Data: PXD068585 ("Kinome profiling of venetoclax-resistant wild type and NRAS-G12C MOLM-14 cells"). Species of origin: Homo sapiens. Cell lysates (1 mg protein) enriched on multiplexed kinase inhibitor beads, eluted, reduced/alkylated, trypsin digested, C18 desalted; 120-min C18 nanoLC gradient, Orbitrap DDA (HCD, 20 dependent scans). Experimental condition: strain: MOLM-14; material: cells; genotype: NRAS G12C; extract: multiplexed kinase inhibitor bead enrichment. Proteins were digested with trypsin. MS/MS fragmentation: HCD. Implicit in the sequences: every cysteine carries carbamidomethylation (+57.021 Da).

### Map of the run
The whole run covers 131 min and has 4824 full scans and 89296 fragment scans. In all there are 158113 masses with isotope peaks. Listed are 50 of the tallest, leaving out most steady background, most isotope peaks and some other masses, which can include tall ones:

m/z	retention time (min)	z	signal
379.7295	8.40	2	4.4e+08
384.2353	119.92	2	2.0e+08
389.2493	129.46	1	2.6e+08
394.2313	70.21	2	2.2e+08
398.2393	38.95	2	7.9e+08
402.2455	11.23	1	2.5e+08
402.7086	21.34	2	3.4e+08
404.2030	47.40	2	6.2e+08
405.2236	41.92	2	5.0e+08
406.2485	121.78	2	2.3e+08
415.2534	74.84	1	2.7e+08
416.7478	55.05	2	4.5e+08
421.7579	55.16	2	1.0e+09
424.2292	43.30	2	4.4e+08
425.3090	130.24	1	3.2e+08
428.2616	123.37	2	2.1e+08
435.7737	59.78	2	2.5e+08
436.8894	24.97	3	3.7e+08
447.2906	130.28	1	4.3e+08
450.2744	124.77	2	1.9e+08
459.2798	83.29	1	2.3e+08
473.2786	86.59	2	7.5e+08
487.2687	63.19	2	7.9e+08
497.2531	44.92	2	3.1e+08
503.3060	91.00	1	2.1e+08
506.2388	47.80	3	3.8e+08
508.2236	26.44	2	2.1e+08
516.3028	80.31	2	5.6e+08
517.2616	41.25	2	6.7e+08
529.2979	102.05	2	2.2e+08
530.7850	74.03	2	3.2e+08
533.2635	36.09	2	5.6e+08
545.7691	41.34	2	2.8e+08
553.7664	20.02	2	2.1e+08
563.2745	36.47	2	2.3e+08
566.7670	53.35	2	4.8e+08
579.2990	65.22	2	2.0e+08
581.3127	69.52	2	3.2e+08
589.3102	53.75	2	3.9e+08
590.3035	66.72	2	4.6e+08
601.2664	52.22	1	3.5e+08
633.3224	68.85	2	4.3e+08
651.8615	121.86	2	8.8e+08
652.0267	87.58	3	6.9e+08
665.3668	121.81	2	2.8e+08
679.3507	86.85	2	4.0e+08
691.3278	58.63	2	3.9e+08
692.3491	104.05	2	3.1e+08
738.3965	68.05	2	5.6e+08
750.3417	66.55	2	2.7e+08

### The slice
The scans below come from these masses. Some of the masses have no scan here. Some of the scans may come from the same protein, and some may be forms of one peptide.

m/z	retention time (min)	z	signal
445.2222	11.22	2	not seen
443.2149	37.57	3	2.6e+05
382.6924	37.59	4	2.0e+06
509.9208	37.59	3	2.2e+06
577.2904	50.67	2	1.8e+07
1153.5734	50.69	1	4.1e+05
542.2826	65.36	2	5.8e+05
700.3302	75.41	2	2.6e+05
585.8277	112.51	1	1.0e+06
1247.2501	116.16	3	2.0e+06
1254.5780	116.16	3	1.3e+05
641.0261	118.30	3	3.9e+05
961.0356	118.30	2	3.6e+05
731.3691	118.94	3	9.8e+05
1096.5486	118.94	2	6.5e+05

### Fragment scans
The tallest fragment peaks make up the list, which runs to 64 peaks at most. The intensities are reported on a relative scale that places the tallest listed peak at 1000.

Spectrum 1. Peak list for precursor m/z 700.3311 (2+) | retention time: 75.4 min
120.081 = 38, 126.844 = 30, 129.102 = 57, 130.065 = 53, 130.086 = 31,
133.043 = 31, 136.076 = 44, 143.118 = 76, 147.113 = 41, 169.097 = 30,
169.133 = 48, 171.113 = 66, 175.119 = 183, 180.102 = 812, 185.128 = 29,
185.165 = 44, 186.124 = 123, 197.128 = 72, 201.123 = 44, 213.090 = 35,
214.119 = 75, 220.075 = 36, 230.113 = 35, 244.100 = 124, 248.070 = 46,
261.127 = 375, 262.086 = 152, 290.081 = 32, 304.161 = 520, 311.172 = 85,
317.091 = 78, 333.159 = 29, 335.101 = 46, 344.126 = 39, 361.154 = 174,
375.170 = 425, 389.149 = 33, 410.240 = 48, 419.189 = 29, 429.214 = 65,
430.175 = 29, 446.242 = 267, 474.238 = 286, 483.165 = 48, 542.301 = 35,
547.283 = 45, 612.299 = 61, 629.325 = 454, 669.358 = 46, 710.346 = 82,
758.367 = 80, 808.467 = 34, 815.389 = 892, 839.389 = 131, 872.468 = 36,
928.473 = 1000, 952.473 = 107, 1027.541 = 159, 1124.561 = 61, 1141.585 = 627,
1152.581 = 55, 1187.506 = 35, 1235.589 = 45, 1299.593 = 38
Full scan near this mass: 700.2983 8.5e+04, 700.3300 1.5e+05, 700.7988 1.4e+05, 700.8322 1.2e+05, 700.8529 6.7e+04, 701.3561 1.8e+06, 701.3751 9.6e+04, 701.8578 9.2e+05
Identified fragments:
| m/z | ion |
|---|---|
| 175.119 | y1 +R |
| 547.283 | y5 |
| 710.346 | y6 +Y |
| 839.389 | y7 +E |
| 952.473 | y8 +L |
| 1152.581 | y10 +SL |
| 248.070 | b2 +CS |
| 335.101 | b3 +S |
| 429.214 | y4-NH3 |
| 317.091 | b3-H2O |
| 430.175 | b4-H2O |
| 133.043 | a1 |
| 220.075 | a2 |
| 136.076 | Y immonium |
Best hit: CSSLLEYTPSSR (strong, 90%)
Source protein: Glycogen synthase kinase-3 alpha (GSK3A, P49840)

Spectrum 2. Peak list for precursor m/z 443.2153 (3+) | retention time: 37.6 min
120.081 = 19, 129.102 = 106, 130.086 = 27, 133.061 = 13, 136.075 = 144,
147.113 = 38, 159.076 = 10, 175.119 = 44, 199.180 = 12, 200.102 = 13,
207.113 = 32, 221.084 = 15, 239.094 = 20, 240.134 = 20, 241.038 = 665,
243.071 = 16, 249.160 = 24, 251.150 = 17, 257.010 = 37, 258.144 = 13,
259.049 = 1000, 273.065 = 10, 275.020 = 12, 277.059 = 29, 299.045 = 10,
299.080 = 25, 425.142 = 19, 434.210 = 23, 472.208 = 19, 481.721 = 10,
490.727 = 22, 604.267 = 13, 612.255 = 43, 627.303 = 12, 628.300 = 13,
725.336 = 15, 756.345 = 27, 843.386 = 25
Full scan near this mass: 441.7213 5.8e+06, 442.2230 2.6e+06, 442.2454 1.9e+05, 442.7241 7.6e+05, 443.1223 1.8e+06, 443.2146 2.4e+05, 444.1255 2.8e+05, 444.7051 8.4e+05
Identified fragments:
| m/z | ion |
|---|---|
| 175.119 | y1 +R |
| 472.208 | y3 +CH |
| 628.300 | y5 +GV |
| 843.386 | y7 +SQ |
| 490.727 | y8++ +H |
| 481.721 | y8-H2O++ |
| 207.113 | a2 |
| 136.075 | Y immonium |
Best hit: AYIHSQGVCHR (strong, 90%)
Source protein: Glycogen synthase kinase-3 alpha (GSK3A, P49840)

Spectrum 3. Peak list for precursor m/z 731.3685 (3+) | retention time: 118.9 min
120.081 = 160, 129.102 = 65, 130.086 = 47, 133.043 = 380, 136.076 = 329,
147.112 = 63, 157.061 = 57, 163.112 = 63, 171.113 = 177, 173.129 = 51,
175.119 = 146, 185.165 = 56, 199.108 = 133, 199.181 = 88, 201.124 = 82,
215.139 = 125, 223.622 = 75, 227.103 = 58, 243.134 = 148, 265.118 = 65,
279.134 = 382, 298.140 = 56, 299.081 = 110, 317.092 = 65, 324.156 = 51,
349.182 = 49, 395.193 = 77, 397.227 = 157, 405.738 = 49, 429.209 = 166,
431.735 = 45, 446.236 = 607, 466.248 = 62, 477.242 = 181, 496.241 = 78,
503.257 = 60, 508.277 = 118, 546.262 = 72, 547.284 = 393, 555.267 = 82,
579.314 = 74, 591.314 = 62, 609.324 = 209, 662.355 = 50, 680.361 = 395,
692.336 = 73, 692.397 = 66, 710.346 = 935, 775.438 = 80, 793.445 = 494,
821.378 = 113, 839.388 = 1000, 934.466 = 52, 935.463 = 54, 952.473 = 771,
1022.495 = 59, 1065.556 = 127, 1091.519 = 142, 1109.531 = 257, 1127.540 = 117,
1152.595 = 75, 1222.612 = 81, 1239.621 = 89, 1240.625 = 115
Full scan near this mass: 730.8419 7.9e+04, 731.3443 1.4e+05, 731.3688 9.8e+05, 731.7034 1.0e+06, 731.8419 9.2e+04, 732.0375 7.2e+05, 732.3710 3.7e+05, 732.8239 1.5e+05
Compared with scan 1, the neutral mass is about 792.44 Da heavier. Recurring here: that scan's y1, y5, y6, y7, y8 and y10. Moved by the same mass: that scan's b3 to 1127.540 (b11 here).
Identified fragments:
| m/z | ion |
|---|---|
| 175.119 | y1 +R |
| 349.182 | y3 +SS |
| 446.236 | y4 +P |
| 223.622 | y4++ |
| 547.284 | y5 +T |
| 710.346 | y6 +Y |
| 839.388 | y7 +E |
| 952.473 | y8 +L |
| 1065.556 | y9 +L |
| 1152.595 | y10 +S |
| 1239.621 | y11 +S |
| 199.108 | b2 +TP |
| 496.241 | b5 +PEA |
| 609.324 | b6 +I |
| 680.361 | b7 +A |
| 793.445 | b8 +L |
| 1127.540 | b11 +CSS |
| 1240.625 | b12 +L |
| 429.209 | y4-NH3 |
| 692.336 | y6-H2O |
| 821.378 | y7-H2O |
| 934.466 | y8-H2O |
| 591.314 | b6-H2O |
| 662.355 | b7-H2O |
| 775.438 | b8-H2O |
| 935.463 | b9-H2O |
| 1022.495 | b10-H2O |
| 1109.531 | b11-H2O |
| 1222.612 | b12-H2O |
| 171.113 | a2 |
| 173.129 | internal SL-CO |
| 201.124 | internal SL |
| 215.139 | internal LE-CO |
| 227.103 | internal PE |
| 243.134 | internal LE |
| 265.118 | internal YT |
| 298.140 | internal PEA |
| 324.156 | internal PPE |
| 395.193 | internal PPEA |
| 508.277 | internal PPEAI |
| 579.314 | internal PPEAIA |
| 133.043 | C(cam) immonium |
| 136.076 | Y immonium |
Best hit: TPPEAIALCSSLLEYTPSSR (very strong, 98%)
Source protein: Glycogen synthase kinase-3 alpha (GSK3A, P49840)

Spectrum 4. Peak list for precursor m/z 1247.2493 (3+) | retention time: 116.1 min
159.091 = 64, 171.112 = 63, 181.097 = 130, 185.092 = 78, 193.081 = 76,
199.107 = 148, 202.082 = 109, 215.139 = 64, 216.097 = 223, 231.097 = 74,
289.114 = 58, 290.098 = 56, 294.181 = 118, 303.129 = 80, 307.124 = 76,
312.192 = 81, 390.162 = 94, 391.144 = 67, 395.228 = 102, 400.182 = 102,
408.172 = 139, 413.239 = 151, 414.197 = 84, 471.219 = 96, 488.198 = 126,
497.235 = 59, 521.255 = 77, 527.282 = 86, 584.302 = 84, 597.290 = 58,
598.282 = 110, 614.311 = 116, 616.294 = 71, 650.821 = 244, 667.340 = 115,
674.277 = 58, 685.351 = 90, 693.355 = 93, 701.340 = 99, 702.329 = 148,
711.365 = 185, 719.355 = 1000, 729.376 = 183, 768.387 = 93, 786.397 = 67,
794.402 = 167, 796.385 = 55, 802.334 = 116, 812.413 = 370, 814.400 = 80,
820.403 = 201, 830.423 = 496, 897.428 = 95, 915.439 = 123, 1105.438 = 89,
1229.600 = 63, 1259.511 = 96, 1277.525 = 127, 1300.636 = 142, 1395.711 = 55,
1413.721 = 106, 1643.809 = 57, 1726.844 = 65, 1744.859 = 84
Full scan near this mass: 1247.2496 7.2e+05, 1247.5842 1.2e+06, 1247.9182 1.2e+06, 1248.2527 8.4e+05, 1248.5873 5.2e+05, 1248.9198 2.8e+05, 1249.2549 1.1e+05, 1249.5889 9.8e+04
Identified fragments:
| m/z | ion |
|---|---|
| 193.081 | y2 +SS |
| 307.124 | y3 +N |
| 408.172 | y4 +T |
| 521.255 | y5 +L |
| 719.355 | y7 +PT |
| 820.403 | y8 +T |
| 185.092 | b2 +SP |
| 414.197 | b5 +AGT |
| 616.294 | b7 +TT |
| 729.376 | b8 +L |
| 830.423 | b9 +T |
| 1229.600 | b13 |
| 1300.636 | b14 +A |
| 1413.721 | b15 +L |
| 1643.809 | b17 +TE |
| 1744.859 | b18 +T |
| 289.114 | y3-H2O |
| 290.098 | y3-NH3 |
| 390.162 | y4-H2O |
| 391.144 | y4-NH3 |
| 701.340 | y7-H2O |
| 702.329 | y7-NH3 |
| 497.235 | b6-H2O |
| 598.282 | b7-H2O |
| 711.365 | b8-H2O |
| 812.413 | b9-H2O |
| 1395.711 | b15-H2O |
| 1726.844 | b18-H2O |
| 171.112 | internal TP-CO |
| 181.097 | internal TP-H2O |
| 199.107 | internal TP |
| 202.082 | internal NS |
| 215.139 | internal TL |
| 216.097 | internal SQ |
| 231.097 | internal TE |
| 294.181 | internal LTP-H2O |
| 303.129 | internal SSQ |
| 312.192 | internal LTP |
| 400.182 | internal PSSQ |
| 413.239 | internal TLTP |
| 471.219 | internal PSSQA |
| 488.198 | internal PTSSD |
| 527.282 | internal PTLTN |
| 584.302 | internal PSSQAL |
| 614.311 | internal PTLTNS |
| 674.277 | internal PTSSDW |
| 159.091 | W immonium |
Best hit: SPAGTTTLTPSSQALTETPTSSDWQSTDATPTLTNSS (strong, 90%)
Source protein: Glycogen synthase kinase-3 alpha (GSK3A, P49840)

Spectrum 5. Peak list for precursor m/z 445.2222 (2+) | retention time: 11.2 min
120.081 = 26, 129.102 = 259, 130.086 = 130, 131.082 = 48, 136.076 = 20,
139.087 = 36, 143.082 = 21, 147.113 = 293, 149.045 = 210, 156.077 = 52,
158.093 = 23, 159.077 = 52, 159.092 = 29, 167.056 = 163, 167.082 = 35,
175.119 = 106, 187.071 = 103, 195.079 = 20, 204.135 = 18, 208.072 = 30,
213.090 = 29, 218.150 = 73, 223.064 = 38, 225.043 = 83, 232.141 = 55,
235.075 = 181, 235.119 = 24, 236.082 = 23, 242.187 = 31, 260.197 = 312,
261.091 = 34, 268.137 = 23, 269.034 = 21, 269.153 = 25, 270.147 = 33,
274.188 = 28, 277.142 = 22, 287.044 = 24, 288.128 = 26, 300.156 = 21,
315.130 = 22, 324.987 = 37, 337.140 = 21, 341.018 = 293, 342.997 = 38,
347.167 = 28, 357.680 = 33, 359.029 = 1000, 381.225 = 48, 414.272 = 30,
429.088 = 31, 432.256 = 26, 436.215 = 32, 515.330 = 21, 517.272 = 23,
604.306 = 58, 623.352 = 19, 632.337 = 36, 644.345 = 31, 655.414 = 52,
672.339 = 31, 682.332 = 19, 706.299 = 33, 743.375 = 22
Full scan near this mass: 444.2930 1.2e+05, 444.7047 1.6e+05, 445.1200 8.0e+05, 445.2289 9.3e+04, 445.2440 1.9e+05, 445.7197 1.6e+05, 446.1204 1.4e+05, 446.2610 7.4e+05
Identified fragments:
| m/z | ion |
|---|---|
| 175.119 | y1 +R |
| 274.188 | y2 +V |
| 432.256 | y4 +SA |
| 632.337 | y6 +AE |
| 158.093 | y1-NH3 |
| 743.375 | y7-H2O |
| 436.215 | p-H2O++ |
Best hit: QEAESAVR (strong, 90%)
Source protein: DnaJ homolog subfamily C member 11 (DNAJC11, Q9NVH1)

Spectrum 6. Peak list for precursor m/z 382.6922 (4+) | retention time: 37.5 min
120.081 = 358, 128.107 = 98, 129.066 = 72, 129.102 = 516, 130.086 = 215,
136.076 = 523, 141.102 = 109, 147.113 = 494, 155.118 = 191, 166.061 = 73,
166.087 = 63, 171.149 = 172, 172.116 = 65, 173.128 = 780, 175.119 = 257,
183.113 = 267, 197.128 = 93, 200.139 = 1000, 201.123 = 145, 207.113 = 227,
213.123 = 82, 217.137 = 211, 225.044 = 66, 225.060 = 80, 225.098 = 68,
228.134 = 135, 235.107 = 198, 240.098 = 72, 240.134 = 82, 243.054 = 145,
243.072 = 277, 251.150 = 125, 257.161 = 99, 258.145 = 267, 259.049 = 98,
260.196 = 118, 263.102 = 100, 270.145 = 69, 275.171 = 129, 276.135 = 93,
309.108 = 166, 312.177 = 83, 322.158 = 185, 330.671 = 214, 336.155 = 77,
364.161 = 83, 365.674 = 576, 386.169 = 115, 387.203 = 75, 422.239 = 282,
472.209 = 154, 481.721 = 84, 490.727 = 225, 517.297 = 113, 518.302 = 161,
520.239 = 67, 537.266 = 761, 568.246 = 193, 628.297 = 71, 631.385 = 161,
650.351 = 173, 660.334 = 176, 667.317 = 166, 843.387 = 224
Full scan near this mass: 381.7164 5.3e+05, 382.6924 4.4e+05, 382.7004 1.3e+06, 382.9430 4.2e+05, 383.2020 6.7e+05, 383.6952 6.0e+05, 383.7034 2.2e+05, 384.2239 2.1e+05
Relative to scan 2, this peptide measures about 200.12 Da heavier. The two peak together, so the shorter may have broken off the longer in the ion source. Shared peaks include scan 2's y1, y3, y5, y7 and y8++.
Identified fragments:
| m/z | ion |
|---|---|
| 175.119 | y1 +R |
| 312.177 | y2 +H |
| 472.209 | y3 +C |
| 628.297 | y5 +GV |
| 843.387 | y7 +SQ |
| 490.727 | y8++ +H |
| 201.123 | b2 +SL |
| 481.721 | y8-H2O++ |
| 183.113 | b2-H2O |
| 173.128 | a2 |
| 136.076 | Y immonium |
Best hit: SLAYIHSQGVCHR (very strong, 99%)
Source protein: Glycogen synthase kinase-3 alpha (GSK3A, P49840)

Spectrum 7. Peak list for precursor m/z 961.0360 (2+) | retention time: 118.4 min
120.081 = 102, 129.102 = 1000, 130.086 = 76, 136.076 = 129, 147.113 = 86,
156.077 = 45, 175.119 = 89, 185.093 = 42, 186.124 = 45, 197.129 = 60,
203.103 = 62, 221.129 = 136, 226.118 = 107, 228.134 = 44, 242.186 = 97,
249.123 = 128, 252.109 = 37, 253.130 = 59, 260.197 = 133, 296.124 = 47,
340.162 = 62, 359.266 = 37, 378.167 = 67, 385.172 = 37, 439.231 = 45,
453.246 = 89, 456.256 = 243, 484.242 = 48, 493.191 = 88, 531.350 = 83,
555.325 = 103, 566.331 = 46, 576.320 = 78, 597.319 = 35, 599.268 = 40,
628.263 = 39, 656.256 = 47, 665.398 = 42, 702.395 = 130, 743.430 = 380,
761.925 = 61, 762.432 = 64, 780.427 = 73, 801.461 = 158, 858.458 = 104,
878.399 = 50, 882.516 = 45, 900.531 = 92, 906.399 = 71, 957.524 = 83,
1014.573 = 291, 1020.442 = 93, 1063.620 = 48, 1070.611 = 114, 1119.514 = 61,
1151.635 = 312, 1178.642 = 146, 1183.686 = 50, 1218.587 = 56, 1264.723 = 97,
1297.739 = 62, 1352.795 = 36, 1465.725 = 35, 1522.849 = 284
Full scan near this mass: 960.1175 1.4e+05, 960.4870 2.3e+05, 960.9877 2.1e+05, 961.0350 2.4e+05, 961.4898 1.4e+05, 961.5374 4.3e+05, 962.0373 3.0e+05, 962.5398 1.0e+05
Identified fragments:
| m/z | ion |
|---|---|
| 147.113 | y1 +K |
| 260.197 | y2 +L |
| 359.266 | y3 +V |
| 531.350 | y5 +TA |
| 743.430 | y7 +PD |
| 858.458 | y8 +D |
| 957.524 | y9 +V |
| 1070.611 | y10 +L |
| 1183.686 | y11 +L |
| 1297.739 | y12 +N |
| 1522.849 | y14 +PQ |
| 761.925 | y14++ |
| 882.516 | y16++ +IK |
| 1063.620 | b9 |
| 1178.642 | b10 +D |
| 129.102 | y1-H2O |
| 130.086 | y1-NH3 |
| 242.186 | y2-H2O |
| 340.162 | internal PQN |
| 385.172 | internal PDTA |
| 453.246 | internal PQNL |
| 484.242 | internal PDTAV |
| 566.331 | internal PQNLL |
| 665.398 | internal PQNLLV |
| 762.432 | y14++ isotope |
Best hit: [Acetyl]-DIKPQNLLVDPDTAVLK (strong, 85%)
Source protein: Glycogen synthase kinase-3 alpha (GSK3A, P49840)

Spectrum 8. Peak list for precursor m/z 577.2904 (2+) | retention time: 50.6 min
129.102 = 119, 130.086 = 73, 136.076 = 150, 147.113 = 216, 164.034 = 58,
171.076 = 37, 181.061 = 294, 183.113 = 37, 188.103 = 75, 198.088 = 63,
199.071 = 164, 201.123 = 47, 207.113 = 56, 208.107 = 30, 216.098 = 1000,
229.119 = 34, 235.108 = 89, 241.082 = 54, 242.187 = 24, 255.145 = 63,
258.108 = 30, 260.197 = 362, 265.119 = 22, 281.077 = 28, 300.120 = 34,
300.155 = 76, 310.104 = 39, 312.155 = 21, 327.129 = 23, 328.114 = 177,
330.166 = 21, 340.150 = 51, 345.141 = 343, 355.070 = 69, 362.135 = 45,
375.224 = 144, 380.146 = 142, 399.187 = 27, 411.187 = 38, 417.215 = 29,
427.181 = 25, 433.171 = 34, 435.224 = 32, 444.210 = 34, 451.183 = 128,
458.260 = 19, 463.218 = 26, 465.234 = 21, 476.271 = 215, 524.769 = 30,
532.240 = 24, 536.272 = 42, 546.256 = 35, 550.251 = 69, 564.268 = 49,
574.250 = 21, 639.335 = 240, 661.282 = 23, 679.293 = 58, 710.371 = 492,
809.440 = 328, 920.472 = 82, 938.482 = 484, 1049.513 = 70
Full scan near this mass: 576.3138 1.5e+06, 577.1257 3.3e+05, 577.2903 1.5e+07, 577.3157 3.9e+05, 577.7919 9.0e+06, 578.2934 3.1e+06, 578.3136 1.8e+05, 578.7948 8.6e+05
Identified fragments:
| m/z | ion |
|---|---|
| 147.113 | y1 +K |
| 260.197 | y2 +I |
| 375.224 | y3 +D |
| 476.271 | y4 +T |
| 639.335 | y5 +Y |
| 710.371 | y6 +A |
| 809.440 | y7 +V |
| 938.482 | y8 +E |
| 216.098 | b2 +SQ |
| 345.141 | b3 +E |
| 444.210 | b4 +V |
| 129.102 | y1-H2O |
| 130.086 | y1-NH3 |
| 242.187 | y2-H2O |
| 458.260 | y4-H2O |
| 920.472 | y8-H2O |
| 1049.513 | y9-NH3 |
| 524.769 | y9-H2O++ |
| 198.088 | b2-H2O |
| 199.071 | b2-NH3 |
| 327.129 | b3-H2O |
| 328.114 | b3-NH3 |
| 427.181 | b4-NH3 |
| 661.282 | b6-NH3 |
| 188.103 | a2 |
| 201.123 | internal EV-CO |
| 207.113 | internal AY-CO |
| 229.119 | internal EV |
| 235.108 | internal AY |
| 258.108 | internal QE |
| 265.119 | internal YT |
| 300.155 | internal EVA |
| 312.155 | internal TDI-H2O |
| 330.166 | internal TDI |
| 362.135 | internal YTD-H2O |
| 380.146 | internal YTD |
| 435.224 | internal VAYT |
| 451.183 | internal AYTD |
| 463.218 | internal EVAY |
| 136.076 | Y immonium |
Best hit: SQEVAYTDIK (very strong, 99%)
Source protein: Glycogen synthase kinase-3 alpha (GSK3A, P49840)

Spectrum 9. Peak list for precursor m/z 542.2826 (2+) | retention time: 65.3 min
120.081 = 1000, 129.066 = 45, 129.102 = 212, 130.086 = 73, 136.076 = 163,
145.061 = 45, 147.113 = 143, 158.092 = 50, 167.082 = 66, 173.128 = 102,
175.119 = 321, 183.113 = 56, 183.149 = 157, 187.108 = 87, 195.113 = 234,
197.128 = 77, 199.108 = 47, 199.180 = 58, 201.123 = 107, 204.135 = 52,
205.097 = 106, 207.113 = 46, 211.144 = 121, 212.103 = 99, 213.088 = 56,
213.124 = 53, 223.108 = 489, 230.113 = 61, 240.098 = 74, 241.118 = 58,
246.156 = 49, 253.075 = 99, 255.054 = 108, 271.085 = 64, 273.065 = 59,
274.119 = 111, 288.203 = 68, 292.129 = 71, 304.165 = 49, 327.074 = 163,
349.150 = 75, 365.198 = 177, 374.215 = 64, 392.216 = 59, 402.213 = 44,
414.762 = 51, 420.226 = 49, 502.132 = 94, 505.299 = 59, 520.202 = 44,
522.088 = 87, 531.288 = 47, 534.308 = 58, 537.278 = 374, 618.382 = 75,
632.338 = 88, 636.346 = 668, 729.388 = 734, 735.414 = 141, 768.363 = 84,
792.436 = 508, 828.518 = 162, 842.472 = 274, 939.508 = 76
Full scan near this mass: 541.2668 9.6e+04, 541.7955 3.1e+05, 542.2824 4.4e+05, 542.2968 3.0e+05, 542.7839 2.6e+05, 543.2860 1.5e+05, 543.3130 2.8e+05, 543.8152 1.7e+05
Identified fragments:
| m/z | ion |
|---|---|
| 175.119 | y1 +R |
| 246.156 | y2 +A |
| 374.215 | y3 +Q |
| 537.278 | y4 +Y |
| 636.346 | y5 +V |
| 735.414 | y6 +V |
| 792.436 | y7 +G |
| 939.508 | y8 +F |
| 145.061 | b2 +GS |
| 292.129 | b3 +F |
| 349.150 | b4 +G |
| 158.092 | y1-NH3 |
| 274.119 | b3-H2O |
| 205.097 | internal FG |
| 304.165 | internal FGV |
| 120.081 | F immonium |
| 136.076 | Y immonium |
Best hit: GSFGVVYQAR (very strong, 99%)
Source protein: Glycogen synthase kinase-3 alpha (GSK3A, P49840)

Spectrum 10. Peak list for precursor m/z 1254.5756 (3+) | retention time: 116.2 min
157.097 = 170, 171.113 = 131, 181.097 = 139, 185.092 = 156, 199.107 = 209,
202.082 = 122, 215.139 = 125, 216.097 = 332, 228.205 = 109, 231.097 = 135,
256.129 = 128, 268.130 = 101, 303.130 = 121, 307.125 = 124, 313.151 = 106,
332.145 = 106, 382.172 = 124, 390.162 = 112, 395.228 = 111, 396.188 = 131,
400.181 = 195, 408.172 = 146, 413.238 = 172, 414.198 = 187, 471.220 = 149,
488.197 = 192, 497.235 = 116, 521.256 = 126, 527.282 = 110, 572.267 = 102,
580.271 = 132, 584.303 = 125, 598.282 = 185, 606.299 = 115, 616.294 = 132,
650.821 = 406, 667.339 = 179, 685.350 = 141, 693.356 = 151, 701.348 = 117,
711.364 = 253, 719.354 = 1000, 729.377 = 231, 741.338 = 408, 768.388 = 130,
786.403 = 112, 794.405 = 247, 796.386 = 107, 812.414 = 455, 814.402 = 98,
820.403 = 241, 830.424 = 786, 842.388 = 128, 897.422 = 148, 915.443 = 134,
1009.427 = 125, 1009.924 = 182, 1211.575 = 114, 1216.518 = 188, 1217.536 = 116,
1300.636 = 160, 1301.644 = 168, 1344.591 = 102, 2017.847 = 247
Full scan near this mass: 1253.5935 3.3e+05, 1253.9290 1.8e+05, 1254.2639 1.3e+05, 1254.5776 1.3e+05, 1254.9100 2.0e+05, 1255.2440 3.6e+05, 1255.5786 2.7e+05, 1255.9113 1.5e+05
Identified fragments:
| m/z | ion |
|---|---|
| 307.125 | y3 +NSS |
| 408.172 | y4 +T |
| 521.256 | y5 +L |
| 719.354 | y7 +PT |
| 820.403 | y8 +T |
| 1344.591 | y13 |
| 2017.847 | y19 |
| 185.092 | b2 +SP |
| 256.129 | b3 +A |
| 313.151 | b4 +G |
| 414.198 | b5 +T |
| 616.294 | b7 +TT |
| 729.377 | b8 +L |
| 830.424 | b9 +T |
| 1300.636 | b14 |
| 390.162 | y4-H2O |
| 701.348 | y7-H2O |
| 396.188 | b5-H2O |
| 497.235 | b6-H2O |
| 598.282 | b7-H2O |
| 711.364 | b8-H2O |
| 812.414 | b9-H2O |
| 157.097 | a2 |
| 171.113 | internal TP-CO |
| 181.097 | internal TP-H2O |
| 199.107 | internal TP |
| 202.082 | internal NS |
| 215.139 | internal TL |
| 216.097 | internal SQ |
| 231.097 | internal TE |
| 303.130 | internal SSQ |
| 332.145 | internal TET |
| 400.181 | internal PSSQ |
| 413.238 | internal TLTP |
| 471.220 | internal PSSQA |
| 488.197 | internal PTSSD |
| 527.282 | internal PTLTN |
| 584.303 | internal PSSQAL |
| 1301.644 | b14 isotope |
Best hit: SPAGTTTLTPSSQALTETPTSSDWQSTDATPTLTNSS + a sodium ion in place of a proton (+21.982 Da) (site open) (weak, 40%)
Source protein: Glycogen synthase kinase-3 alpha (GSK3A, P49840), if the peptide is right

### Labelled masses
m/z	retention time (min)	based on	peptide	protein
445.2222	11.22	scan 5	QEAESAVR	DNAJC11
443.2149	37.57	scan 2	AYIHSQGVCHR	GSK3A
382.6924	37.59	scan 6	SLAYIHSQGVCHR	GSK3A
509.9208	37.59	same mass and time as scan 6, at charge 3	SLAYIHSQGVCHR	GSK3A
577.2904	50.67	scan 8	SQEVAYTDIK	GSK3A
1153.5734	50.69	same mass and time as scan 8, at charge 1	SQEVAYTDIK	GSK3A
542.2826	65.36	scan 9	GSFGVVYQAR	GSK3A
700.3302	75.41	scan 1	CSSLLEYTPSSR	GSK3A
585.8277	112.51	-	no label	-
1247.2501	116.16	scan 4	SPAGTTTLTPSSQALTETPTSSDWQSTDATPTLTNSS	GSK3A
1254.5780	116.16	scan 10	SPAGTTTLTPSSQALTETPTSSDWQSTDATPTLTNSS + a sodium ion in place of a proton (+21.982 Da) (site open) (only a guess)	GSK3A, if the peptide is right
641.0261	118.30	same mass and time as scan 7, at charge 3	[Acetyl]-DIKPQNLLVDPDTAVLK	GSK3A
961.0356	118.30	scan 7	[Acetyl]-DIKPQNLLVDPDTAVLK	GSK3A
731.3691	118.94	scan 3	TPPEAIALCSSLLEYTPSSR	GSK3A
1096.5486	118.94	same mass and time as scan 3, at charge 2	TPPEAIALCSSLLEYTPSSR	GSK3A

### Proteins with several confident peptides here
- Scans 1, 2, 3, 4, 6, 7, 8 and 9: 8 peptides of Glycogen synthase kinase-3 alpha (GSK3A, P49840). These scans cover residues 114-123, 128-137, 231-260, 372-391 and 447-483 of its 483 residues. Scan 10 may belong here too.